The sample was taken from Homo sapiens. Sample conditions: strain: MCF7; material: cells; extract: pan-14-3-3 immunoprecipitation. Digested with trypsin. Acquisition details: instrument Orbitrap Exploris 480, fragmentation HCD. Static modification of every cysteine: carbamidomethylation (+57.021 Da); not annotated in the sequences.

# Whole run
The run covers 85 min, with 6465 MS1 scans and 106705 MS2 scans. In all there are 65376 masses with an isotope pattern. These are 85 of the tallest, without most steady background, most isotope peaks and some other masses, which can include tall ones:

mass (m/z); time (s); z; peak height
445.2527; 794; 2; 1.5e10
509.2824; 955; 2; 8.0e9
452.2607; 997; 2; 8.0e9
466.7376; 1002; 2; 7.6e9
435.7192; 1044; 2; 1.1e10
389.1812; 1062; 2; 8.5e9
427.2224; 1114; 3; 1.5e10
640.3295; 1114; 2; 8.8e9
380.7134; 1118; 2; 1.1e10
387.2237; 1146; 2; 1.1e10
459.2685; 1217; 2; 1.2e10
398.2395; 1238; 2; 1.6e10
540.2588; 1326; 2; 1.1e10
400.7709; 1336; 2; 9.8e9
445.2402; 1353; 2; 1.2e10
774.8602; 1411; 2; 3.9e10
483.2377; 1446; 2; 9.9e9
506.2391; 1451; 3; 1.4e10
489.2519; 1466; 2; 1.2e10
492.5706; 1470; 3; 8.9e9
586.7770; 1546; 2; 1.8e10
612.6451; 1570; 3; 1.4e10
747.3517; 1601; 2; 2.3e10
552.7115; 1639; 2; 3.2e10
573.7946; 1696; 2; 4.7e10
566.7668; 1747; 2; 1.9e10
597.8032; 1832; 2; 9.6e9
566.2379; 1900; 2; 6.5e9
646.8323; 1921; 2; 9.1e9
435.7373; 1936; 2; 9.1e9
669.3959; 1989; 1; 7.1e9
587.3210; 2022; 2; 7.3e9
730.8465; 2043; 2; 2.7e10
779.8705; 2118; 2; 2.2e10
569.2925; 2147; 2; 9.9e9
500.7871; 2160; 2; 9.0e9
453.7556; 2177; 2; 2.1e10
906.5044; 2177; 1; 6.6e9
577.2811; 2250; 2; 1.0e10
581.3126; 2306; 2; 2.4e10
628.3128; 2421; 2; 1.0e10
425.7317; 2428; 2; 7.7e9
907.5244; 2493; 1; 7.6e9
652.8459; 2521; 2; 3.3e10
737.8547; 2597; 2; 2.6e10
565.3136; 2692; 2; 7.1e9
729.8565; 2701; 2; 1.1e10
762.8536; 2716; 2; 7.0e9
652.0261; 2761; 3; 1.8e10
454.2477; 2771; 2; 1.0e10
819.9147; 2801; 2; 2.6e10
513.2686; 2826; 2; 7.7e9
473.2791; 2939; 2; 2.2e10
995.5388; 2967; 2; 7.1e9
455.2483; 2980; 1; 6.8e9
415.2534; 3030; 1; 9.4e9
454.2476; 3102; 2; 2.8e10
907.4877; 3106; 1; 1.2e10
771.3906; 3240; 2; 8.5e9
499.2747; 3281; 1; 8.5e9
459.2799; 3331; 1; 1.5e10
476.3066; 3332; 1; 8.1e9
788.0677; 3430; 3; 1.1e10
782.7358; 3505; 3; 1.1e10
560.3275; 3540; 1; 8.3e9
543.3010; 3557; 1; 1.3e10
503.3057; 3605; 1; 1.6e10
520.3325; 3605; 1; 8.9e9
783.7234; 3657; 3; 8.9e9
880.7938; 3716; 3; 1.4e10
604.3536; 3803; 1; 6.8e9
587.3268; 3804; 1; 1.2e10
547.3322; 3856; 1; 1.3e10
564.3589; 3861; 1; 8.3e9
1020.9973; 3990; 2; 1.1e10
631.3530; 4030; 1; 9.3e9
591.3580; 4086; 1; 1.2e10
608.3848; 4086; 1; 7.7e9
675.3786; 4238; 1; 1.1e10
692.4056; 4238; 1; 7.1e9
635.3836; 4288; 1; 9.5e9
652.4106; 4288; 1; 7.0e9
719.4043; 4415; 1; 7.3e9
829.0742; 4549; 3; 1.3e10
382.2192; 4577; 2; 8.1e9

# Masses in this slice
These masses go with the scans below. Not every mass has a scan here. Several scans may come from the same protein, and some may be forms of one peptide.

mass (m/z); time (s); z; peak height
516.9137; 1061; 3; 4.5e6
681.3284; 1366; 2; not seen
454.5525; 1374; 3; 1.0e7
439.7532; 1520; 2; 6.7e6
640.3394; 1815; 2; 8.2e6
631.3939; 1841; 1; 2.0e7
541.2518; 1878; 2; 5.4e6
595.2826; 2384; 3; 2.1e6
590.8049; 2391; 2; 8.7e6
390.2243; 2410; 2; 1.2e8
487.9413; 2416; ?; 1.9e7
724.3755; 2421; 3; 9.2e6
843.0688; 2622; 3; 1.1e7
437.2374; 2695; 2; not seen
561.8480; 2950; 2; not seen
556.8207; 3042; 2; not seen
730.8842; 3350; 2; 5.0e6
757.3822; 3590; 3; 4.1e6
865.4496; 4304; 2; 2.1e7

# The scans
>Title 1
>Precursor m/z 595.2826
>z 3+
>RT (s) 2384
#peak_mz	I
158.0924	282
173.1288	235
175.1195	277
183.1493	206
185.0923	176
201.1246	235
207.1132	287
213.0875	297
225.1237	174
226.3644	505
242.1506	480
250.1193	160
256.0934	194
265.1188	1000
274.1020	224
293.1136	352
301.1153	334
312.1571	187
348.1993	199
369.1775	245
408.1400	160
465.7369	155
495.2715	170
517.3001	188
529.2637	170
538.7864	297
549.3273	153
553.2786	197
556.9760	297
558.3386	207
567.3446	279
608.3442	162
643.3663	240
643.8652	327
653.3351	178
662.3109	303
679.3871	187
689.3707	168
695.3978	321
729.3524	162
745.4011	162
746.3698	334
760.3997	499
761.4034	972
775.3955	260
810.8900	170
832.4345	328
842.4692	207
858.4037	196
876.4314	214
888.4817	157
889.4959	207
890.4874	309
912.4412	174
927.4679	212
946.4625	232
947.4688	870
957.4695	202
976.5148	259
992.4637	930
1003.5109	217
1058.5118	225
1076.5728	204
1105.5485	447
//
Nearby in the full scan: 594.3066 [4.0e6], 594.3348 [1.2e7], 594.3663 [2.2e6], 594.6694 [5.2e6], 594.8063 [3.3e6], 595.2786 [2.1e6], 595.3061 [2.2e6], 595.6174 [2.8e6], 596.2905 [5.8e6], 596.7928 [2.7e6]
Peptide candidates:
- YEDASLICSHYQGIK (confidence 99%)
Fragment ions:
ion	m/z
y5	608.3442
y6	745.4011
y7	832.4345
y8	992.4637
y9	1105.5485
y9++	553.2786
y11++	653.3351
y13++	746.3698
y14++	810.8900
b2	293.1136
b3	408.1400
a2	265.1188
internal-DAS-H2O	256.0934
internal-DAS	274.1020

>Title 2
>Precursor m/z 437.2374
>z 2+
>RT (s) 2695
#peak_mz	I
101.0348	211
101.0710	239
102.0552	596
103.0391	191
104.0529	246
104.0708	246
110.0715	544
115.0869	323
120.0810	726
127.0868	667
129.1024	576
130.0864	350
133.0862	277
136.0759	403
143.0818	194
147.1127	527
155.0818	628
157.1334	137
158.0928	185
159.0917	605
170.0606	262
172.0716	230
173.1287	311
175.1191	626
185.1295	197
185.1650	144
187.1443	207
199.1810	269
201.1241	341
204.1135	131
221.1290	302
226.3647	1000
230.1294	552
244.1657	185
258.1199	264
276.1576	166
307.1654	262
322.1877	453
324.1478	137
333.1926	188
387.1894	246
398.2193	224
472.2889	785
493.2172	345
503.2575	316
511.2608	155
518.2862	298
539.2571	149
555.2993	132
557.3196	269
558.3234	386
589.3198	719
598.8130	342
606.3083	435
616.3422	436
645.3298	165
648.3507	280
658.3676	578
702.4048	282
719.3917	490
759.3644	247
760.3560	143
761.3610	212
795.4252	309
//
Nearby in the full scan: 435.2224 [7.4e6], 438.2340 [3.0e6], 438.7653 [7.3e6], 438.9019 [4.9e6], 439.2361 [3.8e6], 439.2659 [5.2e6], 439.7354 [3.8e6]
Peptide candidates:
- GPLICWK (confidence 98%)
Fragment ions:
ion	m/z
y1	147.1127
y2	333.1926
y4	606.3083
y5	719.3917
b2	155.0818
y1-H2O	129.1024
y1-NH3	130.0864
a2	127.0868
immonium W	159.0917

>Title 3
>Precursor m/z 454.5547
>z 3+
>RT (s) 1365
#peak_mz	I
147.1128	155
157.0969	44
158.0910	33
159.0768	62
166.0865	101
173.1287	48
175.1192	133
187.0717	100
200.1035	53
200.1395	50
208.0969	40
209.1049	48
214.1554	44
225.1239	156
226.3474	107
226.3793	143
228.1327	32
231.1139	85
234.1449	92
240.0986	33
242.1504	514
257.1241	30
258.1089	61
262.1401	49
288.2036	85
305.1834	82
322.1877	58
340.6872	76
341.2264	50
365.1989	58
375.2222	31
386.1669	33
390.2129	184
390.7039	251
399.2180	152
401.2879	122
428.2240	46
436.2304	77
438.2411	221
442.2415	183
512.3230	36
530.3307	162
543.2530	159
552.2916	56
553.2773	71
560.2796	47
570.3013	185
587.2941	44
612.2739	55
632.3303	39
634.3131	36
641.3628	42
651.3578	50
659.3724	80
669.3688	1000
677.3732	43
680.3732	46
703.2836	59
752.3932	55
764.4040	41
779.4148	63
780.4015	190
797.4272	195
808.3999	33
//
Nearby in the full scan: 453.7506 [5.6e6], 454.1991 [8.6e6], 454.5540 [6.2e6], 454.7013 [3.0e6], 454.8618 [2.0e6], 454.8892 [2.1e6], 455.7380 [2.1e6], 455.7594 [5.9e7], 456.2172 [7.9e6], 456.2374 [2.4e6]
Peptide candidates:
- ARAEDCEELLR (confidence 90%)
Fragment ions:
ion	m/z
y1	175.1192
y2	288.2036
y3	401.2879
y4	530.3307
y5	659.3724
b4	428.2240
b5	543.2530
b6	703.2836
y1-NH3	158.0910
y4-H2O	512.3230
y5-H2O	641.3628

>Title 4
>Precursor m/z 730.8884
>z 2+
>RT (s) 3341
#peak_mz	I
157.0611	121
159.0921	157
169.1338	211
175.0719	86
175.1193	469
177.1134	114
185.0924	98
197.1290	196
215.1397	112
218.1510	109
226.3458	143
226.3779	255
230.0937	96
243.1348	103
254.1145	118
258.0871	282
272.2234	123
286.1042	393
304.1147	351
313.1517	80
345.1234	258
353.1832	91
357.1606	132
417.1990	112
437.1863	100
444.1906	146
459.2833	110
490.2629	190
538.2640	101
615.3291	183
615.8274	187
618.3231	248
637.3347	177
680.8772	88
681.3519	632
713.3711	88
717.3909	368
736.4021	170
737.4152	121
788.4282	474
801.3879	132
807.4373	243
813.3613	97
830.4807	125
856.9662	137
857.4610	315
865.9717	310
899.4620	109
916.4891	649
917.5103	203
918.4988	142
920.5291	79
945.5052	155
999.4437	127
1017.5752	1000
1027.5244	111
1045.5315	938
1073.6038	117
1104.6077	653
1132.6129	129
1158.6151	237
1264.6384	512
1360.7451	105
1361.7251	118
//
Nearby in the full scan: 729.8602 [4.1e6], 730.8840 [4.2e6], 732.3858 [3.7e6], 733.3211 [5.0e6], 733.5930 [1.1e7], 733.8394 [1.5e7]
Peptide candidates:
- VPCSPLAVVAYER (confidence 90%)
Fragment ions:
ion	m/z
y1	175.1193
y4	538.2640
y5	637.3347
y6	736.4021
y7	807.4373
y8	920.5291
y9	1017.5752
y10	1104.6077
y11	1264.6384
y12++	681.3519
b2	197.1290
b3	357.1606
b4	444.1906
a2	169.1338
internal-PCS	345.1234
Probable co-eluting peptide: SSEIEQAVQSLDR, charge 2, m/z 731.36; its peaks: b2 175.0719, b3 304.1147, b4 417.1990, y4 490.2629, y5 618.3231, y6 717.3909, y7 788.4282, y8 916.4891, y9 1045.5315, y10 1158.6151

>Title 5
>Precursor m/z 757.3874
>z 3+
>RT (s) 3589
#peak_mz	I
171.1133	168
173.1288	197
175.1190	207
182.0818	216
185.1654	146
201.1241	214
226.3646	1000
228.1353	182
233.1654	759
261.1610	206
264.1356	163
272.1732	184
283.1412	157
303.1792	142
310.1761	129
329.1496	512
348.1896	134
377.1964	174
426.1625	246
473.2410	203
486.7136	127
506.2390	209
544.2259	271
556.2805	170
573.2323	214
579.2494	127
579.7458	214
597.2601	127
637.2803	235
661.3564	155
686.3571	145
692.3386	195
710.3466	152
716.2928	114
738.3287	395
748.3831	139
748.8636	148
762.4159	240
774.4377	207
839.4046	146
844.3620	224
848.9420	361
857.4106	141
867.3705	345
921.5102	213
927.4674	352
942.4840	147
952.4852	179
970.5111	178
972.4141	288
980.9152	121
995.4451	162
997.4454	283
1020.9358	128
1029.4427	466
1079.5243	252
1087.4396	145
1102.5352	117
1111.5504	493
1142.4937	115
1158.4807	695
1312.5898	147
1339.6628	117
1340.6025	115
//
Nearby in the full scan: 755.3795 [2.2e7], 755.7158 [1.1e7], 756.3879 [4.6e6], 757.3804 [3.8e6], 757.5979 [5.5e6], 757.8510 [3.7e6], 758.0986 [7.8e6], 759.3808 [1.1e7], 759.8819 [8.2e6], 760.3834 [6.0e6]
Peptide candidates:
- IGSTTNPFLDIPHDPNAAVYK (confidence 90%)
Fragment ions:
ion	m/z
y2	310.1761
y7	762.4159
y10	1111.5504
y10++	556.2805
y12	1339.6628
y15++	848.9420
b2	171.1133

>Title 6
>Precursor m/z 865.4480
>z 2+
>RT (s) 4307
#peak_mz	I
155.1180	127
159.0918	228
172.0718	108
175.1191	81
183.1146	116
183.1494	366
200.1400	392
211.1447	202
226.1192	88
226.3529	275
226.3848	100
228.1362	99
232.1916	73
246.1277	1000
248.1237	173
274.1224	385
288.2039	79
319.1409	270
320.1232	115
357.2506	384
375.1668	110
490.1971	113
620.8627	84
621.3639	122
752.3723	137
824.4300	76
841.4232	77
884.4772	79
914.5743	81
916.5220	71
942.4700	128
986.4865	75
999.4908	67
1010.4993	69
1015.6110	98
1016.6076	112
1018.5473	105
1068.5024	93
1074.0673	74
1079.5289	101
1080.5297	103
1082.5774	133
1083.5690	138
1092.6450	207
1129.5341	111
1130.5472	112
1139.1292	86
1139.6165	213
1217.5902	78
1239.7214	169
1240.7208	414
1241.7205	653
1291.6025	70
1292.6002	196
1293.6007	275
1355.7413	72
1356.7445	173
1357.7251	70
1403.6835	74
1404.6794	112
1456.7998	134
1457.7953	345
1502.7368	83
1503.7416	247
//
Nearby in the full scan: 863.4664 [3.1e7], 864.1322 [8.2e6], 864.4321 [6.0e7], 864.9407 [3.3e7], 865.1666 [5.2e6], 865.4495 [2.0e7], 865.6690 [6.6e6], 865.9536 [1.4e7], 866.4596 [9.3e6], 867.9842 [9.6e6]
Peptide candidates: none found

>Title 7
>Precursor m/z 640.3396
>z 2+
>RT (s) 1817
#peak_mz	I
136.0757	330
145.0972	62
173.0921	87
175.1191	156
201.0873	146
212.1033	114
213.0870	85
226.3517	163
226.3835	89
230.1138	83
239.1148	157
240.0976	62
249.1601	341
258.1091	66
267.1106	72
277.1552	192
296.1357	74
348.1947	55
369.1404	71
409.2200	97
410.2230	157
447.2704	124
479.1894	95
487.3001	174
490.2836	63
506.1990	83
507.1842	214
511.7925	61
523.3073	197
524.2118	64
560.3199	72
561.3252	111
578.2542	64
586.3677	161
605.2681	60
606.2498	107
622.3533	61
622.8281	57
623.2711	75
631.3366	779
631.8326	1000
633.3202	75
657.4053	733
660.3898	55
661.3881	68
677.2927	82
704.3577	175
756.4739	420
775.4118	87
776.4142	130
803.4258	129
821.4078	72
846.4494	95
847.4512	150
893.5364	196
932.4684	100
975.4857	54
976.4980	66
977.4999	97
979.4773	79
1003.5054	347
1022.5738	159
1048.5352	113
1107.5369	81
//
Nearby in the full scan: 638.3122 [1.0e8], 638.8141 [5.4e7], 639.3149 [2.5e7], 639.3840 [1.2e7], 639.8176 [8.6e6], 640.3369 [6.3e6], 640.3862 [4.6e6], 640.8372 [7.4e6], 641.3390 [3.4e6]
Peptide candidates:
- QEEHVAVAQLR (confidence 99%)
Fragment ions:
ion	m/z
y1	175.1191
y4	487.3001
y5	586.3677
y6	657.4053
y7	756.4739
y8	893.5364
y8++	447.2704
y9	1022.5738
y9++	511.7925
b2	258.1091
b4	524.2118
b2-H2O	240.0976
b3-H2O	369.1404
b4-H2O	506.1990
b4-NH3	507.1842
b5-H2O	605.2681
b5-NH3	606.2498
b6-NH3	677.2927
a2	230.1138
precursor-H2O++	631.3366
precursor-NH3++	631.8326
internal-EH-CO	239.1148
internal-EH	267.1106

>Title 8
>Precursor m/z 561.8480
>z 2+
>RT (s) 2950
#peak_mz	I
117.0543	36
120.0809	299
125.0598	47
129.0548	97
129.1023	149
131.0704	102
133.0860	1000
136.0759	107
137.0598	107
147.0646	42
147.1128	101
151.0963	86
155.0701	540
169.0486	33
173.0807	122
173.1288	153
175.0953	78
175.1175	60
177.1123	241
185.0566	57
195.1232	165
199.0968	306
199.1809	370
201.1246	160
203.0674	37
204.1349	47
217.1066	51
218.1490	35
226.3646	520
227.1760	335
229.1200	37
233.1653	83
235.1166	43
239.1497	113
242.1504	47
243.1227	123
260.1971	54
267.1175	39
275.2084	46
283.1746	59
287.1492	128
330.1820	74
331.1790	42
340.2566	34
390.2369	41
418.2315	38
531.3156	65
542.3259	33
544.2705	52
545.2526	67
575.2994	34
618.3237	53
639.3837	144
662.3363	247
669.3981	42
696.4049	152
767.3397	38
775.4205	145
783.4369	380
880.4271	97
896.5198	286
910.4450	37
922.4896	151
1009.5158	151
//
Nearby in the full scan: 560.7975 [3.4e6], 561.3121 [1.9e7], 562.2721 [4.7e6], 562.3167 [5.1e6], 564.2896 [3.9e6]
Peptide candidates:
- LLLSGPPQIGK (confidence 99%)
Fragment ions:
ion	m/z
y1	147.1128
y2	204.1349
y5	542.3259
y6	639.3837
y7	696.4049
y8	783.4369
y9	896.5198
b2	227.1760
b3	340.2566
y1-H2O	129.1023
a2	199.1809

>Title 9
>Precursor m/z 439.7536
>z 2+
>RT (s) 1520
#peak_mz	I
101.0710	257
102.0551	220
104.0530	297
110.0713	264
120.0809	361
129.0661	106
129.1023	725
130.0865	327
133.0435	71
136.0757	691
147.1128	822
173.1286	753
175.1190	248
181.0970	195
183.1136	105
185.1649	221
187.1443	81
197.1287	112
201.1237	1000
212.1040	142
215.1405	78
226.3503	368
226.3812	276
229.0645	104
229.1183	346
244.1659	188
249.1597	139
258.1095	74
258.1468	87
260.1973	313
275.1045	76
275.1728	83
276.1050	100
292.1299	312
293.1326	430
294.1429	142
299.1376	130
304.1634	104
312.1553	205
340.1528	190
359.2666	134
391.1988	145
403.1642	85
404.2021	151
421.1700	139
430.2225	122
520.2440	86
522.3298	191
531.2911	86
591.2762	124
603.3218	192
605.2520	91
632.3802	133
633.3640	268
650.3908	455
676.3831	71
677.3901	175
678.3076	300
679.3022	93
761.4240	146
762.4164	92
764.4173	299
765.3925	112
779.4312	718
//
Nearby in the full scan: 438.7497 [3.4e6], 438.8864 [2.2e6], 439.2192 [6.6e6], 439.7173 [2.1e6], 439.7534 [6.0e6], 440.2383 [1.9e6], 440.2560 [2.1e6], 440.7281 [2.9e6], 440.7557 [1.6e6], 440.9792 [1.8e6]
Peptide candidates:
- VEQYVLK (confidence 99%)
Fragment ions:
ion	m/z
y1	147.1128
y2	260.1973
y3	359.2666
y4	522.3298
y5	650.3908
y6	779.4312
b2	229.1183
b4	520.2440
y1-H2O	129.1023
y1-NH3	130.0865
y5-NH3	633.3640
y6-H2O	761.4240
b3-NH3	340.1528
a2	201.1237
internal-QYV	391.1988
internal-EQY-H2O	403.1642
internal-EQY	421.1700
immonium Q	101.0710
immonium E	102.0551
immonium Y	136.0757

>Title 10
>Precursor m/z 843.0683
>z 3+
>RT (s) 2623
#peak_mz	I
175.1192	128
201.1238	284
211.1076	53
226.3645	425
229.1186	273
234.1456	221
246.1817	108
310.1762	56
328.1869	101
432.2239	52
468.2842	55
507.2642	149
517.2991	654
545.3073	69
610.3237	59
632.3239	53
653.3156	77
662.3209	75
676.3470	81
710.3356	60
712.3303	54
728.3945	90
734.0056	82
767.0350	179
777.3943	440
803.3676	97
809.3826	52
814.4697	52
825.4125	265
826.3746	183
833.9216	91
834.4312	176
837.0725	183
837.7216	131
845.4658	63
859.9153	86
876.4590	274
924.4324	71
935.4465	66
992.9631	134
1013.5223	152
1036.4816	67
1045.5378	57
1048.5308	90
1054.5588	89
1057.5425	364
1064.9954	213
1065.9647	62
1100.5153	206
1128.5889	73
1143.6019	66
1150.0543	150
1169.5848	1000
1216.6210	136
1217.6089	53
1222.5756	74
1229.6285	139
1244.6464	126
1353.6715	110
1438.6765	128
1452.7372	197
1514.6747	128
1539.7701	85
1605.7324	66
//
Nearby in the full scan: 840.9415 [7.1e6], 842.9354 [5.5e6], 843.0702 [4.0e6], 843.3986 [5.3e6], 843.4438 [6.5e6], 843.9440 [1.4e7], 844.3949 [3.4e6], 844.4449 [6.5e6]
Peptide candidates:
- EVVAGSHELGQDYEHVTMLQER (confidence 99%)
Fragment ions:
ion	m/z
y1	175.1192
y3	432.2239
y4	545.3073
y5	676.3470
y6	777.3943
y7	876.4590
y8	1013.5223
y8++	507.2642
y10++	653.3156
y13	1605.7324
y13++	803.3676
y14++	859.9153
y15++	924.4324
y16++	992.9631
y17++	1036.4816
y18++	1064.9954
y19++	1100.5153
y19+++	734.0056
y20++	1150.0543
y20+++	767.0350
b2	229.1186
b3	328.1869
b8	809.3826
b12	1222.5756
b14	1514.6747
b15++	826.3746
b2-H2O	211.1076
b3-H2O	310.1762
b7-H2O	662.3209
a2	201.1238
precursor-H2O+++	837.0725

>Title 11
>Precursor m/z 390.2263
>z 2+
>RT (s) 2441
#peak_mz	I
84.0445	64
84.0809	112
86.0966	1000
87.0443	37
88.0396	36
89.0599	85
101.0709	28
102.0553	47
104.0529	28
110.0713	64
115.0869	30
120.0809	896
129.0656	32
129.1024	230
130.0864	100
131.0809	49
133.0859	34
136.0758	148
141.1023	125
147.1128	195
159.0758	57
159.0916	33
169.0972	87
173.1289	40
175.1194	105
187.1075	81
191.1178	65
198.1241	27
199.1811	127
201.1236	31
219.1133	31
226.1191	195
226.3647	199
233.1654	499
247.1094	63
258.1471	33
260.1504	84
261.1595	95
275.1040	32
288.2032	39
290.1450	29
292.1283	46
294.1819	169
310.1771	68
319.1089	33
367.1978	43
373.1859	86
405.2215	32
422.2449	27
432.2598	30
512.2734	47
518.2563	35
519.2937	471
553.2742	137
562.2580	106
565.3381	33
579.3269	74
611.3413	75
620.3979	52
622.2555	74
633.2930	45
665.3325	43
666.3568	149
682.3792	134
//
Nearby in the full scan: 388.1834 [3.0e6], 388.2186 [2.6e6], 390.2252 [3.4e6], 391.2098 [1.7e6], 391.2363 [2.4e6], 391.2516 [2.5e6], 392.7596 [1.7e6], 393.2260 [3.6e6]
Peptide candidates:
- LSFSGLR (confidence 65%)
- none of these (confidence 35%)
Fragment ions:
ion	m/z
y1	175.1194
y2	288.2032
y4	432.2598
y5	579.3269
y6	666.3568
b2	201.1236
a2	173.1289
internal-SGL	258.1471
internal-FSG	292.1283
immonium L/I	86.0966
immonium F	120.0809

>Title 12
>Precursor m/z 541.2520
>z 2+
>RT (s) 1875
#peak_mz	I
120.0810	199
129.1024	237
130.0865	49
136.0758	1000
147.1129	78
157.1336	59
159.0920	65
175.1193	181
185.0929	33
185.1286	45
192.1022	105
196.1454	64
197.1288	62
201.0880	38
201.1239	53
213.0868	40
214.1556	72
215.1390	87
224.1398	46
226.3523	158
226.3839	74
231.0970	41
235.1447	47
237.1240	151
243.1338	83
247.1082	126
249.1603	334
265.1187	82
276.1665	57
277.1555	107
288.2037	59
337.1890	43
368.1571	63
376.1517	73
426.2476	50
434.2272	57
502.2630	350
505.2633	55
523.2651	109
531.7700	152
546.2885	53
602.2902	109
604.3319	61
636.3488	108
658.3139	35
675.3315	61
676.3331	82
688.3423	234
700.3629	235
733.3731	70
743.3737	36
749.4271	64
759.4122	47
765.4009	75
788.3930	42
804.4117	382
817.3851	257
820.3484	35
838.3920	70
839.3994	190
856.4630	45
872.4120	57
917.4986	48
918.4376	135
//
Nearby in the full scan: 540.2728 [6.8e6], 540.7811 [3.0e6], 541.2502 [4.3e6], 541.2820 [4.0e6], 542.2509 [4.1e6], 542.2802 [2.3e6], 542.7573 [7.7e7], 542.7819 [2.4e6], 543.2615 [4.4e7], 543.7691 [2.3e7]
Peptide candidates:
- YTEWPTER (confidence 99%)
Fragment ions:
ion	m/z
y1	175.1193
y4	502.2630
y5	688.3423
y6	817.3851
y7	918.4376
b2	265.1187
b2-H2O	247.1082
b3-H2O	376.1517
a2	237.1240
immonium Y	136.0758
immonium W	159.0920
Probable co-eluting peptide: KVQDSNAEILANYR, charge 3, m/z 540.95; its peaks: y4 523.2651, y5 636.3488, b7 743.3737, y6 749.4271, b8 872.4120

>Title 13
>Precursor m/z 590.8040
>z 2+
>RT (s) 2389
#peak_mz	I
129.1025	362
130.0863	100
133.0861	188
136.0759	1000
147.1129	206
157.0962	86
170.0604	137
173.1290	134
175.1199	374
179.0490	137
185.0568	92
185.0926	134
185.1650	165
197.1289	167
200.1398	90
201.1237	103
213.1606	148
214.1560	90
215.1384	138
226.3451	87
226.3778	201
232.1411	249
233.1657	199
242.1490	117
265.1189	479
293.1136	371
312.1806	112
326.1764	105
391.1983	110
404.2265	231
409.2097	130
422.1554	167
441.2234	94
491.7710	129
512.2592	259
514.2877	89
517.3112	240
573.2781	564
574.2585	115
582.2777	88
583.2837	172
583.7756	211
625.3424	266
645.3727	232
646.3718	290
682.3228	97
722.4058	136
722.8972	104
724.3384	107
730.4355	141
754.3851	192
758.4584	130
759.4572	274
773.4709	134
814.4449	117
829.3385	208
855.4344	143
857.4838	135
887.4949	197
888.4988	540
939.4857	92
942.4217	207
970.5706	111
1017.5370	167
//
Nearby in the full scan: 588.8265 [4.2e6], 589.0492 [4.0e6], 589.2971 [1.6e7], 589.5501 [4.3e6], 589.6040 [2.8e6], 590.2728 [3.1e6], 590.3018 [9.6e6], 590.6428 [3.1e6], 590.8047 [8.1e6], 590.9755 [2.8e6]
Peptide candidates:
- (-17.03)-QITTELAEHR (confidence 95%)
Fragment ions:
ion	m/z
y1	175.1199
y2	312.1806
y3	441.2234
y4	512.2592
y5	625.3424
y6	754.3851
y7	855.4344
b3	326.1764
b4-H2O	409.2097
a2	197.1289
Probable co-eluting peptide: YEELQITAGR, charge 2, m/z 590.30; its peaks: y2 232.1411, b2 293.1136, y4 404.2265, b3 422.1554, y5 517.3112, y6 645.3727, y7 758.4584, y8 887.4949

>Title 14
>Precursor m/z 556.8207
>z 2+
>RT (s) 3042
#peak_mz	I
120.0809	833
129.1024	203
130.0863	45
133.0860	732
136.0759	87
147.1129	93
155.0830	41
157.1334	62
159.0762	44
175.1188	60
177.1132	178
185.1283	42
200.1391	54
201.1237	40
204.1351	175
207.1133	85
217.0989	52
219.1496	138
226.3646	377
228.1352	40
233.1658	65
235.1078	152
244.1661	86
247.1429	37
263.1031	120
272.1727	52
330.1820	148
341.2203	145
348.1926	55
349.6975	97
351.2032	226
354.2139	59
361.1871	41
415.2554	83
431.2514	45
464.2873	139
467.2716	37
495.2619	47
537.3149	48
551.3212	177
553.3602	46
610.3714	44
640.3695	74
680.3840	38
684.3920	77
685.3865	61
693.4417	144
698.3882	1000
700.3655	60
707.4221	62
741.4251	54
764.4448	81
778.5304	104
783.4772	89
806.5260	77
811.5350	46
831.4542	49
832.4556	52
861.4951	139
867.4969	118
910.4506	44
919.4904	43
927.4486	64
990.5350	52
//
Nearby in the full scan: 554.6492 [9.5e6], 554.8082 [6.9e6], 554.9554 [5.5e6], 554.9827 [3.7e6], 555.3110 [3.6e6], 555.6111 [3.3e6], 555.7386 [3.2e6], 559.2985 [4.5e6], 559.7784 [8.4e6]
Peptide candidates:
- EKRFSLFGK isolated at M+1 (confidence 99%)
Fragment ions:
ion	m/z
y1	147.1129
y2	204.1351
y3	351.2032
y4	464.2873
y5	551.3212
y6	698.3882
y6++	349.6975
y1-H2O	129.1024
y1-NH3	130.0863
y6-H2O	680.3840
internal-FSL-H2O	330.1820
internal-FSL	348.1926
internal-FSLF	495.2619
immonium F	120.0809

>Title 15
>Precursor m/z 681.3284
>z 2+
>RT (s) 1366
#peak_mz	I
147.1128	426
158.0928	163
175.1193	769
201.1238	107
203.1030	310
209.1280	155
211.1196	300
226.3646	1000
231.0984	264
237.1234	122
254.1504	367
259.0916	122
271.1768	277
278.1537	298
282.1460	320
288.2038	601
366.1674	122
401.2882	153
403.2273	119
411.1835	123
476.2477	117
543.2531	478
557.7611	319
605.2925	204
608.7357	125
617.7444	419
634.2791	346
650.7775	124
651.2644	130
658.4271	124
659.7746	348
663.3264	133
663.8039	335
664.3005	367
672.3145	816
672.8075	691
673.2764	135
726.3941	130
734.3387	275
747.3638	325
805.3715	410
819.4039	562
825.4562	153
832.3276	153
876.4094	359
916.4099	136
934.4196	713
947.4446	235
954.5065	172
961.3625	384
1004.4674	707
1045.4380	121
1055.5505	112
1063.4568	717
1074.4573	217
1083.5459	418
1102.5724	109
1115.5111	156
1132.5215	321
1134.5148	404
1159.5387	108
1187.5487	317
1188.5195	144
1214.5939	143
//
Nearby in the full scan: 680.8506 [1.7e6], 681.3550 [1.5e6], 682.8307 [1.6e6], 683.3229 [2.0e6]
The same neutral mass as scan 3, at another charge and at about the same time. Shared peaks include that scan's b5, y1, y2 and y3.
Peptide candidates:
- ARAEDCEELLR (confidence 99%)
Fragment ions:
ion	m/z
y1	175.1193
y2	288.2038
y3	401.2882
y6	819.4039
y9	1134.5148
b5	543.2531
b7	832.3276
b8	961.3625
b9	1074.4573
b10	1187.5487
y1-NH3	158.0928
y2-NH3	271.1768
b2-NH3	211.1196
a10	1159.5387
precursor-NH3++	672.8075
internal-EE-CO	231.0984
internal-EE	259.0916
Probable co-eluting peptide: RALEQQVEEMK, charge 2, m/z 680.85; its peaks: y1 147.1128, y2 278.1537, b6 726.3941, b7 825.4562, b8 954.5065, b9 1083.5459, b10 1214.5939

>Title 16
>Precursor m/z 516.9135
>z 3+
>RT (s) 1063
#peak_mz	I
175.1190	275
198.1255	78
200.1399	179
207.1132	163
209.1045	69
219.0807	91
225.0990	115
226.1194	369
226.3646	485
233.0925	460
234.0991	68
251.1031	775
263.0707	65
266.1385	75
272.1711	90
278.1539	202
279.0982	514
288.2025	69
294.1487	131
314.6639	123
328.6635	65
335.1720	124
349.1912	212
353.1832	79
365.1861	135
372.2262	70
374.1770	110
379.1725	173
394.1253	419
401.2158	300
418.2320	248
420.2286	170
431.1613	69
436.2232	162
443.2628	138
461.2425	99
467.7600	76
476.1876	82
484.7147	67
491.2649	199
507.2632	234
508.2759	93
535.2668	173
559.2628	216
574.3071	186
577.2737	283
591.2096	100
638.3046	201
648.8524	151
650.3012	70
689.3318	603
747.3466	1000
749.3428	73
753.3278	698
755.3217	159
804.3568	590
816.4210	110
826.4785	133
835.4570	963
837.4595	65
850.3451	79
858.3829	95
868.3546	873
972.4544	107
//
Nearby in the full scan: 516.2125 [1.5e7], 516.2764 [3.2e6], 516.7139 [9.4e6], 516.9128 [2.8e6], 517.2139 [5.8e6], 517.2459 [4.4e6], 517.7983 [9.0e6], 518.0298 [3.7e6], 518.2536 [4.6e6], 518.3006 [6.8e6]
Peptide candidates:
- HSPGPTPQPDCSLR (confidence 99%)
Fragment ions:
ion	m/z
y1	175.1190
y2	288.2025
y4	535.2668
y6	747.3466
y6++	374.1770
y8	972.4544
b2	225.0990
b4	379.1725
b6	577.2737
y7-NH3	858.3829
b6-H2O	559.2628
b7-H2O++	328.6635

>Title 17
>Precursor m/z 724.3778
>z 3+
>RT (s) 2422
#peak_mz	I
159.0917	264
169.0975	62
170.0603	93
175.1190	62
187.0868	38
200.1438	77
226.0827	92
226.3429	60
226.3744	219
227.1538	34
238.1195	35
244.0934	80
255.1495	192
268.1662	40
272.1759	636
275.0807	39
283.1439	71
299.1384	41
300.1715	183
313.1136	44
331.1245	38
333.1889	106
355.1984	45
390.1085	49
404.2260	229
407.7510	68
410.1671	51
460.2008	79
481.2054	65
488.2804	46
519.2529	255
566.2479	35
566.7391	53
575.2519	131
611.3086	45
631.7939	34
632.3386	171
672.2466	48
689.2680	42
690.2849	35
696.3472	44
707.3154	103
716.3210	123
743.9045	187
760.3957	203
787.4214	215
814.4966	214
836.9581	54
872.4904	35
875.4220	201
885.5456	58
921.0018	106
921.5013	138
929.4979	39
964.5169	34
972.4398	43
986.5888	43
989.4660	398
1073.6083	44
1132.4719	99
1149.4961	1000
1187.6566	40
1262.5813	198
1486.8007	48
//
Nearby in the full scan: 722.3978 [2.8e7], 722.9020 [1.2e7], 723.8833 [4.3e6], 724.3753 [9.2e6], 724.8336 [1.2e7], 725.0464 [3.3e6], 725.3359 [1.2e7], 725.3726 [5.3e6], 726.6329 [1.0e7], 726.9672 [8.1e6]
Peptide candidates:
- ENSPAVSPTTNSTAPFGLKPR (confidence 99%)
Fragment ions:
ion	m/z
y1	175.1190
y2	272.1759
y7	814.4966
y7++	407.7510
y8	885.5456
y9	986.5888
y10	1073.6083
y11	1187.6566
y14	1486.8007
y14++	743.9045
y15++	787.4214
y16++	836.9581
y18++	921.0018
y19++	964.5169
b2	244.0934
b3	331.1245
y2-NH3	255.1495
b2-H2O	226.0827
b3-H2O	313.1136
b4-H2O	410.1671
b5-H2O	481.2054
internal-PAV	268.1662
internal-NSP	299.1384
internal-SPAV	355.1984
y18++ 13C	921.5013
Probable co-eluting peptide: WLCNDQIDAGTR, charge 2, m/z 724.83; its peaks: b2 300.1715, y3 333.1889, y4 404.2260, b3 460.2008, y5 519.2529, y6 632.3386, b5 689.2680, y7 760.3957, y8 875.4220, y9 989.4660, y10 1149.4961, y11 1262.5813

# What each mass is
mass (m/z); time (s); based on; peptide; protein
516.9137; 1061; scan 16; HSPGPTPQPDCSLR; GREB1
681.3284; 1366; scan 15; ARAEDCEELLR; LRCH1
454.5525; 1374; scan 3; ARAEDCEELLR; LRCH1
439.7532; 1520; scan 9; VEQYVLK; GREB1
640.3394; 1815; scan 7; QEEHVAVAQLR; PLEC
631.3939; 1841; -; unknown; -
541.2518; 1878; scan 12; YTEWPTER; ARHGEF12
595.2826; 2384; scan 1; YEDASLICSHYQGIK; GREB1
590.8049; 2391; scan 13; (-17.03)-QITTELAEHR; PSD3
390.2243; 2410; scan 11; LSFSGLR (uncertain); PLEC, if the peptide is right
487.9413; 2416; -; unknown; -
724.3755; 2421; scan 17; ENSPAVSPTTNSTAPFGLKPR; LRCH1
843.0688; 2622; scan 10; EVVAGSHELGQDYEHVTMLQER; SPTBN1
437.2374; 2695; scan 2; GPLICWK; GREB1 (or a close relative)
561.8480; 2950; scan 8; LLLSGPPQIGK; GREB1
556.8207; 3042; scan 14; EKRFSLFGK isolated at M+1; SPTBN1
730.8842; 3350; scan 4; VPCSPLAVVAYER; GREB1
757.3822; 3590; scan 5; IGSTTNPFLDIPHDPNAAVYK; PSD3
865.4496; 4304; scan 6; unknown; -

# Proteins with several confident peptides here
- Scans 1, 2, 4, 8, 9 and 16: 6 peptides of Protein GREB1 (GREB1, Q4ZG55). These scans cover residues 204-210, 735-741, 954-966, 1192-1205, 1341-1351 and 1419-1433 of its 1949 residues. 1 of the peptides could also come from a close relative.
- Scans 3, 15 and 17: 2 peptides of Leucine-rich repeat and calponin homology domain-containing protein 1 (LRCH1, Q9Y2L9). These scans cover residues 416-426 and 530-550 of its 728 residues.
- Scans 5 and 13: 2 peptides of PH and SEC7 domain-containing protein 3 (PSD3, Q9NYI0). These scans cover residues 768-788 and 942-951 of its 1048 residues.
- Scans 10 and 14: 2 peptides of Spectrin beta chain, non-erythrocytic 1 (SPTBN1, Q01082). These scans cover residues 1718-1739 and 2354-2362 of its 2364 residues.